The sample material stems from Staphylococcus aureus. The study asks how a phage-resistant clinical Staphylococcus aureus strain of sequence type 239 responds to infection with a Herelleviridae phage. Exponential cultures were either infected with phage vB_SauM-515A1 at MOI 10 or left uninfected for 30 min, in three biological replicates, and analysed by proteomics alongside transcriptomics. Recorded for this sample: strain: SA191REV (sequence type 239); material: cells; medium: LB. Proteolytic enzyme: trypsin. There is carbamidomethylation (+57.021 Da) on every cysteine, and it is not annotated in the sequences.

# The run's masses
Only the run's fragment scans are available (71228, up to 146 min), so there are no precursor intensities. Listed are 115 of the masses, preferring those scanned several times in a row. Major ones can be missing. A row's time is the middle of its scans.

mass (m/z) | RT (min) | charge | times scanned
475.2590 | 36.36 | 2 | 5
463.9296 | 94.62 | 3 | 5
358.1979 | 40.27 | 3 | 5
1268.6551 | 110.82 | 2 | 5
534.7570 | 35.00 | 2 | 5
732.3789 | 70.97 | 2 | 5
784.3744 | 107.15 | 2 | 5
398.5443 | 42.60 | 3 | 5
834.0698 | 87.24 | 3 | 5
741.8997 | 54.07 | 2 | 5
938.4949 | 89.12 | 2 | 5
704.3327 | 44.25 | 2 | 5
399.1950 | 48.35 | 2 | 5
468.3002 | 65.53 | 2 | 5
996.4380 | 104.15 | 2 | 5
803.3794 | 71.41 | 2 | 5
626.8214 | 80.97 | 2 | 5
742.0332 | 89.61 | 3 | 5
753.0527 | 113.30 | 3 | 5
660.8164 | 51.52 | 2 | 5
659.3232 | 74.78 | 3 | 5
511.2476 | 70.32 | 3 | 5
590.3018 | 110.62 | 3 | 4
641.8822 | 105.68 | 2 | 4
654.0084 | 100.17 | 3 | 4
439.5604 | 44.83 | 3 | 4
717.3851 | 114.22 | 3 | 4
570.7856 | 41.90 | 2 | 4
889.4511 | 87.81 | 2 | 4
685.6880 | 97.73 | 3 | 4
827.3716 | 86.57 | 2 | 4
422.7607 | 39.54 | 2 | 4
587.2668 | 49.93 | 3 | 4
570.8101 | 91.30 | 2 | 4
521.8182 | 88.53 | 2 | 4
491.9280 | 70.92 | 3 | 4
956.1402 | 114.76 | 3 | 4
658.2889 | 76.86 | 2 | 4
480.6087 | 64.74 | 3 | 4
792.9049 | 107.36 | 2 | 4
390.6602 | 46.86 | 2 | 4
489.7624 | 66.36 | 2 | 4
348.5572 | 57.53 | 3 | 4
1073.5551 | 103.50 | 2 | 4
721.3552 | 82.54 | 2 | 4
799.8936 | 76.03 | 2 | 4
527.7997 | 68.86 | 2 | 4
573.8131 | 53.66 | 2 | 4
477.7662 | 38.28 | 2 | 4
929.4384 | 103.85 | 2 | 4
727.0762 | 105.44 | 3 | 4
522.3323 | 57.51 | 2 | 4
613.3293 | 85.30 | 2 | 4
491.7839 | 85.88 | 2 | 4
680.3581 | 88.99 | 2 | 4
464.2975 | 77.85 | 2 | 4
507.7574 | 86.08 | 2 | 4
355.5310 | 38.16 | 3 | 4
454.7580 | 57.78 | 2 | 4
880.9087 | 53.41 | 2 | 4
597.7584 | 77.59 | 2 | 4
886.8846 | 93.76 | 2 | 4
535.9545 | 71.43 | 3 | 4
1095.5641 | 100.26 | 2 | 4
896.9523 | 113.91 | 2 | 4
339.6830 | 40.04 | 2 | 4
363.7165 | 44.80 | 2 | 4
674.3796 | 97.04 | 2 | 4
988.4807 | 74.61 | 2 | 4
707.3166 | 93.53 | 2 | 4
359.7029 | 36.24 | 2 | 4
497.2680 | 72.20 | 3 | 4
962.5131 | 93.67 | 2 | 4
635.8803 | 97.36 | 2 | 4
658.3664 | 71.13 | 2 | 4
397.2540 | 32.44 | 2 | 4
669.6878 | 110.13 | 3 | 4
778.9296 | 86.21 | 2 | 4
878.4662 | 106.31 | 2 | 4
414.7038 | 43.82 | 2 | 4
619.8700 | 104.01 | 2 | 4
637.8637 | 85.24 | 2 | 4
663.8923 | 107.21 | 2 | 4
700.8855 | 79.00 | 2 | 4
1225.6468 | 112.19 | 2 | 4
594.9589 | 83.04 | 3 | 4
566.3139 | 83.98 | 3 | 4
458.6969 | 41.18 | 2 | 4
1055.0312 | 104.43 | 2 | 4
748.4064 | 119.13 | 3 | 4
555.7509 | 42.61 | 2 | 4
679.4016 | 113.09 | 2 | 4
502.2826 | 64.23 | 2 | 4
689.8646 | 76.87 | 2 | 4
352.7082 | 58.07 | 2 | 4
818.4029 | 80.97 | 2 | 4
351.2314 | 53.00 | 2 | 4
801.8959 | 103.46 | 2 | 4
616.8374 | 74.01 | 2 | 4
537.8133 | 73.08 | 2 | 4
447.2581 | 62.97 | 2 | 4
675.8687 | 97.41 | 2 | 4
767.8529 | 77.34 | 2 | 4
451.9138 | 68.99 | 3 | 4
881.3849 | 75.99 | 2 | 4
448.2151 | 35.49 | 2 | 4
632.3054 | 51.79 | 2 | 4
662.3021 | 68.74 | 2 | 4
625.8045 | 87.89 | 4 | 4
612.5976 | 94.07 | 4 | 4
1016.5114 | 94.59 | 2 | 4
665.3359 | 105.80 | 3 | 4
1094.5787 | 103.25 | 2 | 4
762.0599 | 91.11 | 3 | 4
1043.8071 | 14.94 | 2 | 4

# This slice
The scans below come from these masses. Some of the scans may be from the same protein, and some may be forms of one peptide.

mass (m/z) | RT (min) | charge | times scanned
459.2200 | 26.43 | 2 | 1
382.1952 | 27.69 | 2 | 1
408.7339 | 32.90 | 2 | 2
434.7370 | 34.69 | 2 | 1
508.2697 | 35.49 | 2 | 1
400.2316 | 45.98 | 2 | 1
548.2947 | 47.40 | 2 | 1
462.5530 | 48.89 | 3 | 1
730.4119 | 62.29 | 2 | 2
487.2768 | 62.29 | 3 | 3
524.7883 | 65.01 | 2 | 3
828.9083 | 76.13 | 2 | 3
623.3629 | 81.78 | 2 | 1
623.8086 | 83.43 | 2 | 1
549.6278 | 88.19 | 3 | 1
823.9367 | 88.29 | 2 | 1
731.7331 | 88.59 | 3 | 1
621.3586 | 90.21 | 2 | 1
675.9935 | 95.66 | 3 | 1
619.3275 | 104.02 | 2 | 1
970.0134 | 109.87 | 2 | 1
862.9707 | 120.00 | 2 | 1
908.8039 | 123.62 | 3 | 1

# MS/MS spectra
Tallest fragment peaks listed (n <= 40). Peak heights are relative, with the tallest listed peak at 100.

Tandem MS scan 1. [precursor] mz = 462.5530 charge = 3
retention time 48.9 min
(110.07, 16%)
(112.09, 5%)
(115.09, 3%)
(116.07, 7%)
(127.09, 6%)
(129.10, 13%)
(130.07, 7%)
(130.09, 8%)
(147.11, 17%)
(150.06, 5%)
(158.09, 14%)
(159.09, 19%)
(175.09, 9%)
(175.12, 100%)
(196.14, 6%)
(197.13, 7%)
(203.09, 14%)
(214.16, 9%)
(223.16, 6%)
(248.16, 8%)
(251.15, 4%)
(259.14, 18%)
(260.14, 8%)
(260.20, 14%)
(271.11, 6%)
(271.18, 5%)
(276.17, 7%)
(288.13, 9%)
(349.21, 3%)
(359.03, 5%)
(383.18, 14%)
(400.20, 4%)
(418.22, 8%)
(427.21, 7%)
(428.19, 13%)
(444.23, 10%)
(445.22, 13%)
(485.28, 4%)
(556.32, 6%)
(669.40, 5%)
Fragment matches: 110.07 is Imm-H | 112.09 is Imm-R-NH3 | 158.09 is y(1)-NH3 | 175.12 is y(1) | 223.16 is a(2) | 251.15 is b(2)
Sequence: HISDDLTHYER
Chance of being right: 60%
Competing matches: another sequence or form 40%
From: Copper-exporting P-type ATPase (copA, Q99R80), if the peptide is right

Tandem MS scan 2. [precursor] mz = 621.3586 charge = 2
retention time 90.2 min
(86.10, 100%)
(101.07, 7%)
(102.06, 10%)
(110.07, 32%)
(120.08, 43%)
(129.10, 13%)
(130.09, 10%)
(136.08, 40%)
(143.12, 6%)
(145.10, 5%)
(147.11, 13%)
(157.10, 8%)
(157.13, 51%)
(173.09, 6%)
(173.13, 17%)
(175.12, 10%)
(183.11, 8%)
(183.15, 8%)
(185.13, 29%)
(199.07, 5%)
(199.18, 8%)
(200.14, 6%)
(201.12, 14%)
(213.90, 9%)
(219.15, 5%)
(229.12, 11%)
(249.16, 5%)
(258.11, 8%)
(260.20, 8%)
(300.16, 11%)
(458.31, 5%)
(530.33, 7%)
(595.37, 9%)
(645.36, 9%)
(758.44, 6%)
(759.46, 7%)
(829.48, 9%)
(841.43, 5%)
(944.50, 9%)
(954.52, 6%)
Fragment matches: 86.10 is Imm-L/I | 129.10 is y(1)-H2O | 130.09 is y(1)-NH3 | 147.11 is y(1) | 157.10 is int(GV) | 157.13 is a(2) | 185.13 is b(2) | 201.12 is int(LD-CO) | 229.12 is int(LD) | 260.20 is y(2) | 300.16 is int(LDA) | 530.33 is y(5) | 645.36 is y(6) | 758.44 is y(7) | 829.48 is y(8) | 944.50 is y(9)
Sequence: ALLDALDNGVIK
Chance of being right: 99%
From: D-lactate dehydrogenase (ldhD_1, A0A380DPW2)

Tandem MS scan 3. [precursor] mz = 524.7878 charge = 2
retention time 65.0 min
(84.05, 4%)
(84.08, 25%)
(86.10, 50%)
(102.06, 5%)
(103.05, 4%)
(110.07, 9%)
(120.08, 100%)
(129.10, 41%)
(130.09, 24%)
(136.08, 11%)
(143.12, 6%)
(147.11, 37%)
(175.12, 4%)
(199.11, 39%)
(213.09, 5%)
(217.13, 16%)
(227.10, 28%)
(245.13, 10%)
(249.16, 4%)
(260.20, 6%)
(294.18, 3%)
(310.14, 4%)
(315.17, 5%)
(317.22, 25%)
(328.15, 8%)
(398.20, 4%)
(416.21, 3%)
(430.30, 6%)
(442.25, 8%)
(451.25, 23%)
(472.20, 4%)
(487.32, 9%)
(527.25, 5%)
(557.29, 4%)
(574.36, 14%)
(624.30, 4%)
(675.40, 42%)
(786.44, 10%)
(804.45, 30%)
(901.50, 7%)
Fragment matches: 84.05 is Imm-E-H2O | 84.08 is Imm-K-NH3 | 86.10 is Imm-L/I | 102.06 is Imm-E | 120.08 is Imm-F | 129.10 is y(1)-H2O | 130.09 is y(1)-NH3 | 147.11 is y(1) | 199.11 is int(PE-CO) | 217.13 is a(2) | 227.10 is int(PE) | 245.13 is b(2) | 260.20 is y(2) | 310.14 is int(PET-H2O) | 315.17 is int(SGIG) | 317.22 is y(3) | 328.15 is int(PET) | 430.30 is y(4) | 442.25 is y(9)-H2O(2+) | 451.25 is y(9)(2+) | 472.20 is int(PETSG) | 487.32 is y(5) | 574.36 is y(6) | 675.40 is y(7) | 786.44 is y(8)-H2O | 804.45 is y(8) | 901.50 is y(9)
Sequence: FPETSGIGIK
Chance of being right: 99%
From: Isocitrate dehydrogenase [NADP] (icd, P65099)

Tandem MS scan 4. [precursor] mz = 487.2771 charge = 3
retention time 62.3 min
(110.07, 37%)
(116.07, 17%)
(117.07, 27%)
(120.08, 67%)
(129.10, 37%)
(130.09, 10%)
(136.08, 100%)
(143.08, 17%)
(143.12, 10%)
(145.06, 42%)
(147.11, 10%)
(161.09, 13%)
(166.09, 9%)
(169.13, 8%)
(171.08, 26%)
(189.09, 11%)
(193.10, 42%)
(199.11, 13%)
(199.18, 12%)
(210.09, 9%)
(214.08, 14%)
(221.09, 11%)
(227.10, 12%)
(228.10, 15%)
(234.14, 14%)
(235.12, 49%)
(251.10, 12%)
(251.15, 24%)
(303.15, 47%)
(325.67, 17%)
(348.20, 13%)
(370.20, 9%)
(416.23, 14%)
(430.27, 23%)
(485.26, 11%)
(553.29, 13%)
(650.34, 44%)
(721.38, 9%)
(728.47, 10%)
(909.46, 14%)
Fragment matches: 120.08 is Imm-F | 129.10 is y(1)-H2O | 130.09 is y(1)-NH3 | 147.11 is y(1) | 234.14 is y(2) | 430.27 is y(4) | 728.47 is y(7)
Sequence: FPETSGIGIKPVSK
Chance of being right: 90%
From: Isocitrate dehydrogenase [NADP] (icd, P65099)

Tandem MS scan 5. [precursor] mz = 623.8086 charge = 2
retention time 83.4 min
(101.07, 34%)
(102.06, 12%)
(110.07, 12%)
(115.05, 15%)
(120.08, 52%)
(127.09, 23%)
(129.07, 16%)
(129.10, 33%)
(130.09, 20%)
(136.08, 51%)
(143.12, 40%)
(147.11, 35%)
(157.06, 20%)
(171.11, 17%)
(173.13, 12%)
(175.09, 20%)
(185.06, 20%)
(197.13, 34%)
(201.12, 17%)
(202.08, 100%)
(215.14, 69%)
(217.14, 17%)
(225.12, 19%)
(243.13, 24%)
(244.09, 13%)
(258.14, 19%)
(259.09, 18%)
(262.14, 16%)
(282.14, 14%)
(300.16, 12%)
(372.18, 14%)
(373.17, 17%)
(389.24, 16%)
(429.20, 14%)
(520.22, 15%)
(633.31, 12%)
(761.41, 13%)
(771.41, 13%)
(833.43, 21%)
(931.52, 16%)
Fragment matches: 101.07 is Imm-Q | 120.08 is Imm-F | 129.10 is y(1)-H2O | 130.09 is y(1)-NH3 | 136.08 is Imm-Y | 147.11 is y(1)
Sequence: ASQLYQDFFK
Chance of being right: 60%
Competing matches: another sequence or form 40%
From: Riboflavin biosynthesis protein RibD (TMSFP482_16770, A0A5S9EU52), if the peptide is right

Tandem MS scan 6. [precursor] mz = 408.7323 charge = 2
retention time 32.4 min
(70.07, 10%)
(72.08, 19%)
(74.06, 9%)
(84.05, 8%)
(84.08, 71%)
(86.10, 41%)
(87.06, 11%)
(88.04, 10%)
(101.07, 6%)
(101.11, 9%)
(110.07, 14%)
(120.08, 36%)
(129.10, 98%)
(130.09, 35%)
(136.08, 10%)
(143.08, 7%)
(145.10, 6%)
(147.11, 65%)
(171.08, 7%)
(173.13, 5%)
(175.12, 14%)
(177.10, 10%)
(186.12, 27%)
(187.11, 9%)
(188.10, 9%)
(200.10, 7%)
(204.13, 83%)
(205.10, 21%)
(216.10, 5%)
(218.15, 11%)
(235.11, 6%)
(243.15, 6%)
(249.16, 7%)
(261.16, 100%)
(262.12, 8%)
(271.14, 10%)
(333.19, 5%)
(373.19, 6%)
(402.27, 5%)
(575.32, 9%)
Fragment matches: 74.06 is Imm-T | 84.05 is Imm-Q-NH3 | 84.08 is Imm-K-NH3 | 86.10 is Imm-L/I | 87.06 is a(1) | 101.07 is Imm-Q | 101.11 is Imm-K | 129.10 is y(1)-H2O | 130.09 is y(1)-NH3 | 147.11 is y(1) | 188.10 is a(2) | 216.10 is b(2) | 218.15 is y(2) | 271.14 is int(AQA) | 402.27 is y(4)
Sequence: NTAQAIAK
Chance of being right: 65%
Competing matches: another sequence or form 35%
From: Copper-exporting P-type ATPase (copA, Q99R80), if the peptide is right

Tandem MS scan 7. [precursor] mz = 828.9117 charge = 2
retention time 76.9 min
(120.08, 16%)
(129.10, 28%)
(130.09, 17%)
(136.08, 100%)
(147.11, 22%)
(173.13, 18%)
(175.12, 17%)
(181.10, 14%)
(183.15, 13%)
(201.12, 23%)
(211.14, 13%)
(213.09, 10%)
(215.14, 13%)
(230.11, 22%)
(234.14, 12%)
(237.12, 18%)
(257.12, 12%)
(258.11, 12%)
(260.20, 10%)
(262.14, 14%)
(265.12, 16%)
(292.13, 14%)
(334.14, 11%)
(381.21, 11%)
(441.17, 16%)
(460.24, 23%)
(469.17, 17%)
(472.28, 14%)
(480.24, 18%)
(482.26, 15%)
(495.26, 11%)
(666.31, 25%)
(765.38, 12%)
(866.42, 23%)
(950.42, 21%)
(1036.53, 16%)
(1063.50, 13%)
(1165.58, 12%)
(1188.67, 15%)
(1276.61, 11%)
Fragment matches: 129.10 is y(1)-H2O | 130.09 is y(1)-NH3 | 136.08 is Imm-Y | 147.11 is y(1) | 201.12 is y(2)-NH3 | 381.21 is y(3) | 441.17 is a(4) | 469.17 is b(4) | 482.26 is int(PLAEA) | 495.26 is y(4) | 950.42 is b(9) | 1063.50 is b(10) | 1188.67 is y(11) | 1276.61 is b(12)
Sequence: DSEHPLAEAIVNYAK
Chance of being right: 90%
From: Copper-exporting P-type ATPase (copA, Q99R80)

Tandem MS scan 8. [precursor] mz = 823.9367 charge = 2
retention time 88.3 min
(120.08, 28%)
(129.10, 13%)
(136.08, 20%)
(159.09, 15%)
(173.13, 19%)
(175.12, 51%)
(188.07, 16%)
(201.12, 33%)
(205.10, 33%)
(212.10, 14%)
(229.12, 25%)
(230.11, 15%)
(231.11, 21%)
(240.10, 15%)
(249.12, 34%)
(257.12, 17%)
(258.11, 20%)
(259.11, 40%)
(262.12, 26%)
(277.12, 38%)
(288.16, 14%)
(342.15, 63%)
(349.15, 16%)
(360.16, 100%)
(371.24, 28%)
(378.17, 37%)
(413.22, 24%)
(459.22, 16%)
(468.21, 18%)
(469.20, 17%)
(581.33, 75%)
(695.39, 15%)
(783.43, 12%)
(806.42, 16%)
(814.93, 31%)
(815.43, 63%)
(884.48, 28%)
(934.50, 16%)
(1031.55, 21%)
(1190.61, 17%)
Fragment matches: 120.08 is Imm-F | 175.12 is y(1) | 230.11 is a(2) | 240.10 is b(2)-H2O | 258.11 is b(2) | 371.24 is y(3) | 468.21 is b(4)-H2O | 469.20 is b(4)-NH3 | 581.33 is y(9)(2+) | 695.39 is y(11)(2+) | 783.43 is y(6)-NH3 | 814.93 is precursor-H2O(2+) | 815.43 is precursor-NH3(2+) | 884.48 is y(7)-NH3 | 1031.55 is y(8)-NH3
Sequence: QELDLFTCLRPVR
Chance of being right: 90%
From: Isocitrate dehydrogenase [NADP] (icd, P65099)

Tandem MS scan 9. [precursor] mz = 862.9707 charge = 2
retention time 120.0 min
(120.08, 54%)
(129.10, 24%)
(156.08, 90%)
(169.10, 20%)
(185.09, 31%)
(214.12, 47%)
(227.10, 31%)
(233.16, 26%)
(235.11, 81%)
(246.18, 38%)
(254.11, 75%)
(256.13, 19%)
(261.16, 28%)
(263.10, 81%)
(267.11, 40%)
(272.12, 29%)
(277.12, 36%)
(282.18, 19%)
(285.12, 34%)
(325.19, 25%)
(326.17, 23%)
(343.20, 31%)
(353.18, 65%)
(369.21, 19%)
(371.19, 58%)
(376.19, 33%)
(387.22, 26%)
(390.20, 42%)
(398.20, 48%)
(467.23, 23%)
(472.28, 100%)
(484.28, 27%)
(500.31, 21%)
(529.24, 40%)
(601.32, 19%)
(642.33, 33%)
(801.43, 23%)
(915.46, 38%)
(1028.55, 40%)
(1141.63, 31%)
Fragment matches: 156.08 is y(1) | 214.12 is b(2) | 254.11 is int(PSS-H2O) | 267.11 is y(2)-H2O | 272.12 is int(PSS) | 285.12 is y(2) | 371.19 is int(PSSV) | 387.22 is int(SSVI) | 398.20 is b(4) | 467.23 is b(5)-H2O | 484.28 is int(PSSVI) | 529.24 is y(4) | 642.33 is y(5) | 915.46 is y(8) | 1028.55 is y(9) | 1141.63 is y(10)
Sequence: VNPSSVILSSVLMLEH
Chance of being right: 99%
From: Isocitrate dehydrogenase [NADP] (icd, P65099)

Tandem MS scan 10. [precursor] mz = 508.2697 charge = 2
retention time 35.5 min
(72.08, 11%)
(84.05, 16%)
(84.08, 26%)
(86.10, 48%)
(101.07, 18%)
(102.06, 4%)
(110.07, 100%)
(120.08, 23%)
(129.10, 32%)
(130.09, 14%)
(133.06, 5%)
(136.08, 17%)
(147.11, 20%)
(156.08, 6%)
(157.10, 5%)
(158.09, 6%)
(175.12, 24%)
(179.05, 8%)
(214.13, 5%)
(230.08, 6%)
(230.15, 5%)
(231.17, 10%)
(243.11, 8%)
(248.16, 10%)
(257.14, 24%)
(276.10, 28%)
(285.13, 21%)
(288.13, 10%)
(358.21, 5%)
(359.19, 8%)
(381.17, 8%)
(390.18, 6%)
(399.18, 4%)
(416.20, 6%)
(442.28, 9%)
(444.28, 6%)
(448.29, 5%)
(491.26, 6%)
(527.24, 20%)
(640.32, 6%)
Fragment matches: 84.05 is Imm-Q-NH3 | 84.08 is Imm-K-NH3 | 86.10 is Imm-L/I | 101.07 is Imm-Q | 110.07 is Imm-H | 120.08 is Imm-F | 129.10 is y(1)-H2O | 130.09 is y(1)-NH3 | 147.11 is y(1) | 230.15 is y(2)-H2O | 243.11 is int(NQ) | 248.16 is y(2) | 257.14 is a(2) | 285.13 is b(2) | 358.21 is y(3)-H2O | 359.19 is y(3)-NH3 | 381.17 is b(3)-H2O | 390.18 is int(FNQ) | 399.18 is b(3) | 527.24 is b(4) | 640.32 is b(5)
Sequence: HFNQIQTK
Chance of being right: 99%
From: D-lactate dehydrogenase (ldhD_1, A0A380DPW2)

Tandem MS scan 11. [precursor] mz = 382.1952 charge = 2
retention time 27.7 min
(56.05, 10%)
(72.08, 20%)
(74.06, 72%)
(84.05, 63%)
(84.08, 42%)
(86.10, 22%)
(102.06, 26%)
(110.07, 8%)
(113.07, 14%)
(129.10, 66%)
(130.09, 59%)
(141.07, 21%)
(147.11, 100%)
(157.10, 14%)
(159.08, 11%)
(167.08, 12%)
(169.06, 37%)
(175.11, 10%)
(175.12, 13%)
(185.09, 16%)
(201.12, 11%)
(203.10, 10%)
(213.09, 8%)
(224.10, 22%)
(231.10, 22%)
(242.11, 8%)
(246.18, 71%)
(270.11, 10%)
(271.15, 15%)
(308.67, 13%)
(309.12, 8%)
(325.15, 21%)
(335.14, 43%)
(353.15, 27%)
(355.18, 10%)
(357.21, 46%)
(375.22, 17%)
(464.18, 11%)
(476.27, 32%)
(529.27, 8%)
Fragment matches: 72.08 is Imm-V | 74.06 is Imm-T | 84.05 is Imm-E-H2O | 84.08 is Imm-K-NH3 | 102.06 is a(1) | 129.10 is y(1)-H2O | 130.09 is y(1)-NH3 | 147.11 is y(1) | 159.08 is a(2) | 169.06 is b(2)-H2O | 175.11 is int(TT-CO) | 185.09 is int(TT-H2O) | 203.10 is int(TT) | 213.09 is int(TE-H2O) | 231.10 is int(TE) | 246.18 is y(2) | 270.11 is b(3)-H2O | 308.67 is y(6)-H2O(2+) | 357.21 is y(3)-H2O | 375.22 is y(3) | 476.27 is y(4)
Sequence: EGTTEVK
Chance of being right: 98%
From: Isocitrate dehydrogenase [NADP] (icd, P65099)

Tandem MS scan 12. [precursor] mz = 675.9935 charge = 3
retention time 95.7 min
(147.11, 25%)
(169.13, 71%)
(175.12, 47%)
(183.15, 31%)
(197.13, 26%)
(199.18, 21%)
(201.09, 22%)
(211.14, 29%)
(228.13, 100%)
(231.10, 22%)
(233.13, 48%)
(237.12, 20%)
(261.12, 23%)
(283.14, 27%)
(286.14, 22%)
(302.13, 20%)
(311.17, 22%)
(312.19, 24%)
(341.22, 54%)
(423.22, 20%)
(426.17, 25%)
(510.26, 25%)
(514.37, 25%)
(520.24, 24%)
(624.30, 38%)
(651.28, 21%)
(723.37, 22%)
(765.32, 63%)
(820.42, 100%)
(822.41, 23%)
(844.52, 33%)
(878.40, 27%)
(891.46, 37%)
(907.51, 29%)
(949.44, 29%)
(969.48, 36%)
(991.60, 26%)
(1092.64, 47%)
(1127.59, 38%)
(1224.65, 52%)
Fragment matches: 147.11 is y(1)
Sequence: LMDGAEEVSTSAFADELIK
Chance of being right: 60%
Competing matches: another sequence or form 40%
From: Isocitrate dehydrogenase [NADP] (icd, P65099), if the peptide is right

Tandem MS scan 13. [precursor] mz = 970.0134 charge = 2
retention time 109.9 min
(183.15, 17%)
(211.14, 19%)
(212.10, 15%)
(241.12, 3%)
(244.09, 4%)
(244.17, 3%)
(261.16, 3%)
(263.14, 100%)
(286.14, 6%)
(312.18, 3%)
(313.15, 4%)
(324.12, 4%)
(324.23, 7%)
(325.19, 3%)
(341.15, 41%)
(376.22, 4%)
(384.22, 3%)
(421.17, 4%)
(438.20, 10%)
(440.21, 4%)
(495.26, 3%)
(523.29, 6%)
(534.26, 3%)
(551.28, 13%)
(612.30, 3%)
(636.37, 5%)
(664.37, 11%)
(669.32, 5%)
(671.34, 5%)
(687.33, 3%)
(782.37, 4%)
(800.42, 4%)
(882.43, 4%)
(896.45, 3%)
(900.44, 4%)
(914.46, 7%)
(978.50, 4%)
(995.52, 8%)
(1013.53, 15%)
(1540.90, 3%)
Fragment matches: 183.15 is int(PI-CO) | 211.14 is int(PI) | 212.10 is int(PN) | 244.09 is int(NE) | 263.14 is y(2) | 324.23 is int(PII) | 325.19 is b(3)-H2O | 341.15 is int(PNE) | 376.22 is y(3) | 384.22 is int(GLNV) | 438.20 is int(PNEP) | 440.21 is int(VPNE) | 551.28 is int(PNEPI) | 612.30 is b(6)-H2O | 664.37 is int(PNEPII) | 669.32 is b(7)-H2O | 687.33 is b(7) | 800.42 is b(8) | 896.45 is b(9)-H2O | 914.46 is b(9) | 995.52 is b(10)-H2O | 1013.53 is b(10)
Sequence: ITQGTEGLNVPNEPIIPF
Chance of being right: 90%
From: Isocitrate dehydrogenase [NADP] (icd, P65099)

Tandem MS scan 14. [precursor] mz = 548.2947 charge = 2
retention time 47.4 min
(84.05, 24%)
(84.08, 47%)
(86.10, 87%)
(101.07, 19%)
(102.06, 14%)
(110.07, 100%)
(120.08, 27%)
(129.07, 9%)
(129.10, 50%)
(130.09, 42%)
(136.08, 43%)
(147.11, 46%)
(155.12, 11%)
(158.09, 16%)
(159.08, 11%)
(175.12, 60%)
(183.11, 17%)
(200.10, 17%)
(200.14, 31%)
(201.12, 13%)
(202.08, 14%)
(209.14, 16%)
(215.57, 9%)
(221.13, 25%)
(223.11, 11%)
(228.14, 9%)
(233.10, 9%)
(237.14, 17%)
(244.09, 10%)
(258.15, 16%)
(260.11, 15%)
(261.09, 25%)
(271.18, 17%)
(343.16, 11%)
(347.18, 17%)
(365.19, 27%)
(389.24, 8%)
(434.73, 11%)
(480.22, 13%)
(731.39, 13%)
Fragment matches: 84.05 is Imm-E-H2O | 84.08 is Imm-K-NH3 | 86.10 is Imm-L/I | 102.06 is Imm-E | 110.07 is Imm-H | 129.10 is y(1)-H2O | 130.09 is y(1)-NH3 | 147.11 is y(1) | 200.14 is a(2) | 228.14 is b(2) | 258.15 is y(2)-H2O | 343.16 is int(DNL) | 347.18 is b(3)-H2O | 365.19 is b(3) | 389.24 is y(3) | 434.73 is y(7)(2+) | 480.22 is b(4) | 731.39 is y(6)
Sequence: LNHDNLLEK
Chance of being right: 75%
Competing matches: another sequence or form 25%
From: Membrane-associated protein TcaA (A0A7G3L2G7), if the peptide is right

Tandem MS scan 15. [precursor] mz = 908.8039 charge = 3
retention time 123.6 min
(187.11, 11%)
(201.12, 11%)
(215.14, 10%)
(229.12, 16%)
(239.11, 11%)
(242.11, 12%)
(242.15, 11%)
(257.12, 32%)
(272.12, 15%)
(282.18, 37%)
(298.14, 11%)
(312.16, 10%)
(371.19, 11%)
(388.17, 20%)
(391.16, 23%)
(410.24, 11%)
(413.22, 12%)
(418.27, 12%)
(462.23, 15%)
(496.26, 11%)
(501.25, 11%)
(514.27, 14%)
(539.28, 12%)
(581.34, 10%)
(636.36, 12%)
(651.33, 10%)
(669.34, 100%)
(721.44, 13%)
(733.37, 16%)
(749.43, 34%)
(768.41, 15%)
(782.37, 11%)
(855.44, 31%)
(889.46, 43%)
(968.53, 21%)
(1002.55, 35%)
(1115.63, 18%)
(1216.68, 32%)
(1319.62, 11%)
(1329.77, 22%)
Fragment matches: no assignments
Sequence: unidentified

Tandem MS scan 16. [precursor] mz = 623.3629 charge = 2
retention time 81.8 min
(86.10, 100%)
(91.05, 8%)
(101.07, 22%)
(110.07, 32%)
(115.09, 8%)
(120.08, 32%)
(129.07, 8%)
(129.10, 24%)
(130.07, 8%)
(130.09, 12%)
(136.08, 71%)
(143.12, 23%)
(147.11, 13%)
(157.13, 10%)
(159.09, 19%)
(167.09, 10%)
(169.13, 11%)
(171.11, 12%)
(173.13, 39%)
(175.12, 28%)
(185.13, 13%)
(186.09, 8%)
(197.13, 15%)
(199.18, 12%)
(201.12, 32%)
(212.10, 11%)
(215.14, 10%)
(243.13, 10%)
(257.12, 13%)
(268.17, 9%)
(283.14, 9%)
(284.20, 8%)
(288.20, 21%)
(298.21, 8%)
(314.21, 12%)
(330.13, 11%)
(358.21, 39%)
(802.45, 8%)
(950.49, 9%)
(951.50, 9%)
Fragment matches: 86.10 is Imm-L/I | 129.10 is y(1)-H2O | 130.09 is y(1)-NH3 | 136.08 is Imm-Y | 143.12 is int(AV-CO) | 147.11 is y(1) | 157.13 is int(IA-CO) | 171.11 is int(AV) | 173.13 is a(2) | 185.13 is int(IA) | 201.12 is b(2) | 212.10 is int(PN) | 284.20 is int(IAV) | 298.21 is int(IIA) | 314.21 is b(3) | 358.21 is y(3)
Sequence: SIIAIAVGYPNK
Chance of being right: 90%
From: Epoxyqueuosine reductase (queG, A0A0H3K019)

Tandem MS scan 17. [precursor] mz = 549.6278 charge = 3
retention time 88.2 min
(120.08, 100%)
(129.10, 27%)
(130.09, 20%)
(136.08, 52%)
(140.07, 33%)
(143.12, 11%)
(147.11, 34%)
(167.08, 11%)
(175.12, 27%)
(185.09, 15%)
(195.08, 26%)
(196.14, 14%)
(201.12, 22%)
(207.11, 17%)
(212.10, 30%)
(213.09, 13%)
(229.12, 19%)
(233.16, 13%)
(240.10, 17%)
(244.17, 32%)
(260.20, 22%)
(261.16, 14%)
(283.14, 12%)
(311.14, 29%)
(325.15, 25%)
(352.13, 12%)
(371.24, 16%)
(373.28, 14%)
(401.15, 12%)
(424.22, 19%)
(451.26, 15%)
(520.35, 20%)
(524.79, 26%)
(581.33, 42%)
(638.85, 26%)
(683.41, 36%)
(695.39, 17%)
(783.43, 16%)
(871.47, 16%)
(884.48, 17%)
Same neutral mass as scan 8, in a different charge state and at about the same time. Recurring here: scan 8's y(1), y(3), y(9)(2+) and y(11)(2+).
Fragment matches: 120.08 is Imm-F | 175.12 is y(1) | 240.10 is b(2)-H2O | 371.24 is y(3) | 451.26 is y(7)(2+) | 524.79 is y(8)(2+) | 581.33 is y(9)(2+) | 638.85 is y(10)(2+) | 695.39 is y(11)(2+) | 783.43 is y(6)-NH3 | 884.48 is y(7)-NH3
Sequence: QELDLFTCLRPVR
Chance of being right: 99%
From: Isocitrate dehydrogenase [NADP] (icd, P65099)

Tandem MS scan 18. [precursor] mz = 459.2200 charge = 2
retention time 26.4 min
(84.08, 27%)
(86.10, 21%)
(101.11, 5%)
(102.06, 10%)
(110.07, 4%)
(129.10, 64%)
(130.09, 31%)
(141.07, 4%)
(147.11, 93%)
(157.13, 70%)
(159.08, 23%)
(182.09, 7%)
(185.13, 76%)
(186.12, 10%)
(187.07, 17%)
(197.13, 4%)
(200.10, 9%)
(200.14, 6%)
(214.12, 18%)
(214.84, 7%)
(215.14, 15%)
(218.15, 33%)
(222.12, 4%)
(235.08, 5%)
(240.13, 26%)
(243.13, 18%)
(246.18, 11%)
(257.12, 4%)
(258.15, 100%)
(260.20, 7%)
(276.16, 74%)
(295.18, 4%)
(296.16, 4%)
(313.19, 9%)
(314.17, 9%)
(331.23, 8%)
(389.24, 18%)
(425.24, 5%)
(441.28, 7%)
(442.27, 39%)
Fragment matches: 84.08 is Imm-K-NH3 | 101.11 is Imm-K | 102.06 is Imm-E | 129.10 is y(1)-H2O | 130.09 is y(1)-NH3 | 147.11 is y(1) | 159.08 is a(2) | 187.07 is b(2) | 257.12 is int(AAN) | 258.15 is y(2)-H2O | 276.16 is y(2)
Sequence: DAANAAQEK
Chance of being right: 90%
From: Isocitrate dehydrogenase [NADP] (icd, P65099)

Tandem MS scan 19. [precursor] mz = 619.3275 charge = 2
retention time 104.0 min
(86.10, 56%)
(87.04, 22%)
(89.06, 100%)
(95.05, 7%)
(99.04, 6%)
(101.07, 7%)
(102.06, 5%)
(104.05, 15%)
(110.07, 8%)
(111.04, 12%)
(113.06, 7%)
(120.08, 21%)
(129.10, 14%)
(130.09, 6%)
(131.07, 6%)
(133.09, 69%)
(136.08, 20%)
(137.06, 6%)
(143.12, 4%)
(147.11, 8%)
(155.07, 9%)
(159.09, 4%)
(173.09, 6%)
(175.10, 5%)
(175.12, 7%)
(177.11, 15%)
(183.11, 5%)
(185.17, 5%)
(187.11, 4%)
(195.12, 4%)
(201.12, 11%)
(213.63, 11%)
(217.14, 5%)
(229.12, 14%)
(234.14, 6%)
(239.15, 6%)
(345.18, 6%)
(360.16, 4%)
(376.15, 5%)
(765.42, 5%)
Fragment matches: 86.10 is Imm-L/I | 102.06 is Imm-E | 104.05 is Imm-M | 120.08 is Imm-F | 129.10 is y(1)-H2O | 130.09 is y(1)-NH3 | 147.11 is y(1) | 201.12 is a(2) | 229.12 is b(2) | 234.14 is y(2) | 345.18 is y(3)-H2O | 360.16 is b(3) | 765.42 is y(7)
Sequence: LDMLAAFIESK
Chance of being right: 99%
From: Epoxyqueuosine reductase (queG, A0A0H3K019)

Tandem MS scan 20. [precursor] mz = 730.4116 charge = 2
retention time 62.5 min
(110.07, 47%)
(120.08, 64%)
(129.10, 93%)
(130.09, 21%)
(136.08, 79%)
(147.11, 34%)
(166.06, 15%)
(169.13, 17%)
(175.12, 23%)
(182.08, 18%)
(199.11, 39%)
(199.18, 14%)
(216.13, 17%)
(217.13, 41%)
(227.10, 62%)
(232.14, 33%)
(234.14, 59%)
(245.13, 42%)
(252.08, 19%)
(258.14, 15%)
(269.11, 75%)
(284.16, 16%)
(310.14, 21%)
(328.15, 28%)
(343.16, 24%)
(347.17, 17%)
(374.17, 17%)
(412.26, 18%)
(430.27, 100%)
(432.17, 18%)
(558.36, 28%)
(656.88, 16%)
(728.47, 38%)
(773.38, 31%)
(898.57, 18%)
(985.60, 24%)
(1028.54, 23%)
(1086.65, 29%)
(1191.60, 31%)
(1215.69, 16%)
Same neutral mass as scan 4, at another charge and at about the same time. Shared peaks include that scan's y(1), y(2), y(4) and y(7).
Fragment matches: 120.08 is Imm-F | 129.10 is y(1)-H2O | 130.09 is y(1)-NH3 | 147.11 is y(1) | 199.11 is int(PE-CO) | 216.13 is y(2)-H2O | 217.13 is a(2) | 227.10 is int(PE) | 234.14 is y(2) | 245.13 is b(2) | 258.14 is int(SGI) | 284.16 is int(PVS) | 310.14 is int(PET-H2O) | 328.15 is int(PET) | 374.17 is b(3) | 412.26 is y(4)-H2O | 430.27 is y(4) | 558.36 is y(5) | 656.88 is y(13)(2+) | 728.47 is y(7) | 898.57 is y(9) | 985.60 is y(10) | 1086.65 is y(11) | 1215.69 is y(12)
Sequence: FPETSGIGIKPVSK
Chance of being right: 99%
From: Isocitrate dehydrogenase [NADP] (icd, P65099)

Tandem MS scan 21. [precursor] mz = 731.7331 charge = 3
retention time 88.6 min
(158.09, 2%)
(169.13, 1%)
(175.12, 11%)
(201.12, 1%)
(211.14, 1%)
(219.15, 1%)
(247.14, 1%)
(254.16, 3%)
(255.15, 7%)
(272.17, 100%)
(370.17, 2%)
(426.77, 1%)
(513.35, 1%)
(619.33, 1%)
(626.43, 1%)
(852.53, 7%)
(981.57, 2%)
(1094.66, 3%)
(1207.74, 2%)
Fragment matches: 158.09 is y(1)-NH3 | 175.12 is y(1) | 254.16 is y(2)-H2O | 255.15 is y(2)-NH3 | 272.17 is y(2) | 426.77 is y(7)(2+) | 513.35 is y(4) | 626.43 is y(5) | 852.53 is y(7) | 981.57 is y(8) | 1094.66 is y(9) | 1207.74 is y(10)
Sequence: GINTEQDDIILEPEILKPR
Chance of being right: 90%
From: Epoxyqueuosine reductase (queG, A0A0H3K019)

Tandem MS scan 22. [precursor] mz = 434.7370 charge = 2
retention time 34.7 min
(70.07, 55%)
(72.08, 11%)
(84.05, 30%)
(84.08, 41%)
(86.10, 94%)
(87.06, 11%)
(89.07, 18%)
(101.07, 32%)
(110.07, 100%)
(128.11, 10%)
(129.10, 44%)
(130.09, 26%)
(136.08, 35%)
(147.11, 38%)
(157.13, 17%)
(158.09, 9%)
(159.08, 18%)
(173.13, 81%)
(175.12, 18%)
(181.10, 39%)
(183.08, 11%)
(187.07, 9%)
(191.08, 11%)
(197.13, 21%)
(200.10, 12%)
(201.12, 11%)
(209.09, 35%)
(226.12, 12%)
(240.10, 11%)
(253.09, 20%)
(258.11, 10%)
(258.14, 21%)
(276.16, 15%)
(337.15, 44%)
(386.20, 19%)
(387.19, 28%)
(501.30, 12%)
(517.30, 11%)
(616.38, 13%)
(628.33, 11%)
Fragment matches: 72.08 is Imm-V | 86.10 is Imm-L/I | 110.07 is Imm-H | 158.09 is y(1)-NH3 | 175.12 is y(1) | 253.09 is b(2) | 616.38 is y(6)
Sequence: HDAVLTGR
Chance of being right: 90%
From: Riboflavin biosynthesis protein RibD (TMSFP482_16770, A0A5S9EU52)

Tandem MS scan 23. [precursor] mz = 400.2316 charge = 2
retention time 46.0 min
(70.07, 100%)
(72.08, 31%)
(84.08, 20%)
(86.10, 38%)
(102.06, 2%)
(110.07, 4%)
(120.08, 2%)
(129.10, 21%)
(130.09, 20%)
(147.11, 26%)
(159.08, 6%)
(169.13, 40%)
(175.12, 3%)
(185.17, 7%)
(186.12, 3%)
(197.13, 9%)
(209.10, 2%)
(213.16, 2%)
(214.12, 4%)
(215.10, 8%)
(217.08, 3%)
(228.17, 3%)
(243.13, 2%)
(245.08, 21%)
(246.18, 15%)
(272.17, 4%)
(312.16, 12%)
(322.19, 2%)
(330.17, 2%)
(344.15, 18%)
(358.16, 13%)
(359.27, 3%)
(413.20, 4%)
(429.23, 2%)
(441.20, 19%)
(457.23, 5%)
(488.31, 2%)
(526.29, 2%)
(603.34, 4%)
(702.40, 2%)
Fragment matches: 70.07 is Imm-P | 72.08 is Imm-V | 84.08 is Imm-K-NH3 | 86.10 is Imm-L/I | 102.06 is Imm-E | 129.10 is y(1)-H2O | 130.09 is y(1)-NH3 | 147.11 is y(1) | 169.13 is a(2) | 185.17 is int(IV-CO) | 197.13 is b(2) | 213.16 is int(IV) | 215.10 is int(VD) | 217.08 is int(DE-CO) | 228.17 is y(2)-H2O | 243.13 is int(EI) | 245.08 is int(DE) | 246.18 is y(2) | 312.16 is b(3) | 344.15 is int(VDE) | 358.16 is int(DEI) | 359.27 is y(3) | 413.20 is a(4) | 441.20 is b(4) | 457.23 is int(VDEI) | 488.31 is y(4) | 603.34 is y(5) | 702.40 is y(6)
Sequence: PVDEIVK
Chance of being right: 90%

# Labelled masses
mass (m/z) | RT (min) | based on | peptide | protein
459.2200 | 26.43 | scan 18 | DAANAAQEK | icd
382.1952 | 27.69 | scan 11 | EGTTEVK | icd
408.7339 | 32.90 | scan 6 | NTAQAIAK (uncertain) | copA, if the peptide is right
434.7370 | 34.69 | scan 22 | HDAVLTGR | Riboflavin biosynthesis protein RibD (A0A5S9EU52)
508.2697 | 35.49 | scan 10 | HFNQIQTK | D-lactate dehydrogenase (A0A380DPW2)
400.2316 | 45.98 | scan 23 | PVDEIVK | -
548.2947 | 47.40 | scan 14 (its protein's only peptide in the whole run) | LNHDNLLEK (uncertain) | Membrane-associated protein TcaA (A0A7G3L2G7), if the peptide is right (rests on one peptide)
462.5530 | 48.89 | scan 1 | HISDDLTHYER (uncertain) | copA, if the peptide is right
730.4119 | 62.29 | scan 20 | FPETSGIGIKPVSK | icd
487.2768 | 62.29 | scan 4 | FPETSGIGIKPVSK | icd
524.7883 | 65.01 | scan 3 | FPETSGIGIK | icd
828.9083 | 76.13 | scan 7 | DSEHPLAEAIVNYAK | copA
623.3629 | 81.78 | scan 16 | SIIAIAVGYPNK | queG
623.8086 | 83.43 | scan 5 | ASQLYQDFFK (uncertain) | Riboflavin biosynthesis protein RibD (A0A5S9EU52), if the peptide is right
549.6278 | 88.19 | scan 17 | QELDLFTCLRPVR | icd
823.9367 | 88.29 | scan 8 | QELDLFTCLRPVR | icd
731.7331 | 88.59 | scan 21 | GINTEQDDIILEPEILKPR | queG
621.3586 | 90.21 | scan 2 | ALLDALDNGVIK | D-lactate dehydrogenase (A0A380DPW2)
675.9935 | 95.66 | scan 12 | LMDGAEEVSTSAFADELIK (uncertain) | icd, if the peptide is right
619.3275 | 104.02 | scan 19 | LDMLAAFIESK | queG
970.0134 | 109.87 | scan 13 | ITQGTEGLNVPNEPIIPF | icd
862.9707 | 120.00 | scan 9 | VNPSSVILSSVLMLEH | icd
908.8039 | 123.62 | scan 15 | unassigned | -

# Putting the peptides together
- Scans 2 and 10: 2 peptides of D-lactate dehydrogenase (ldhD_1, A0A380DPW2). These scans cover residues 130-137 and 255-266 of its 342 residues.
- Scans 3, 4, 8, 9, 11, 13, 17, 18 and 20: 7 peptides of Isocitrate dehydrogenase [NADP] (icd, P65099). These scans cover residues 6-23, 110-122, 157-163, 180-193, 263-271 and 356-371 of its 422 residues. Scan 12 may belong here too.
- Scans 16, 19 and 21: 3 peptides of Epoxyqueuosine reductase (queG, A0A0H3K019). These scans cover residues 69-80, 113-123 and 252-270 of its 375 residues.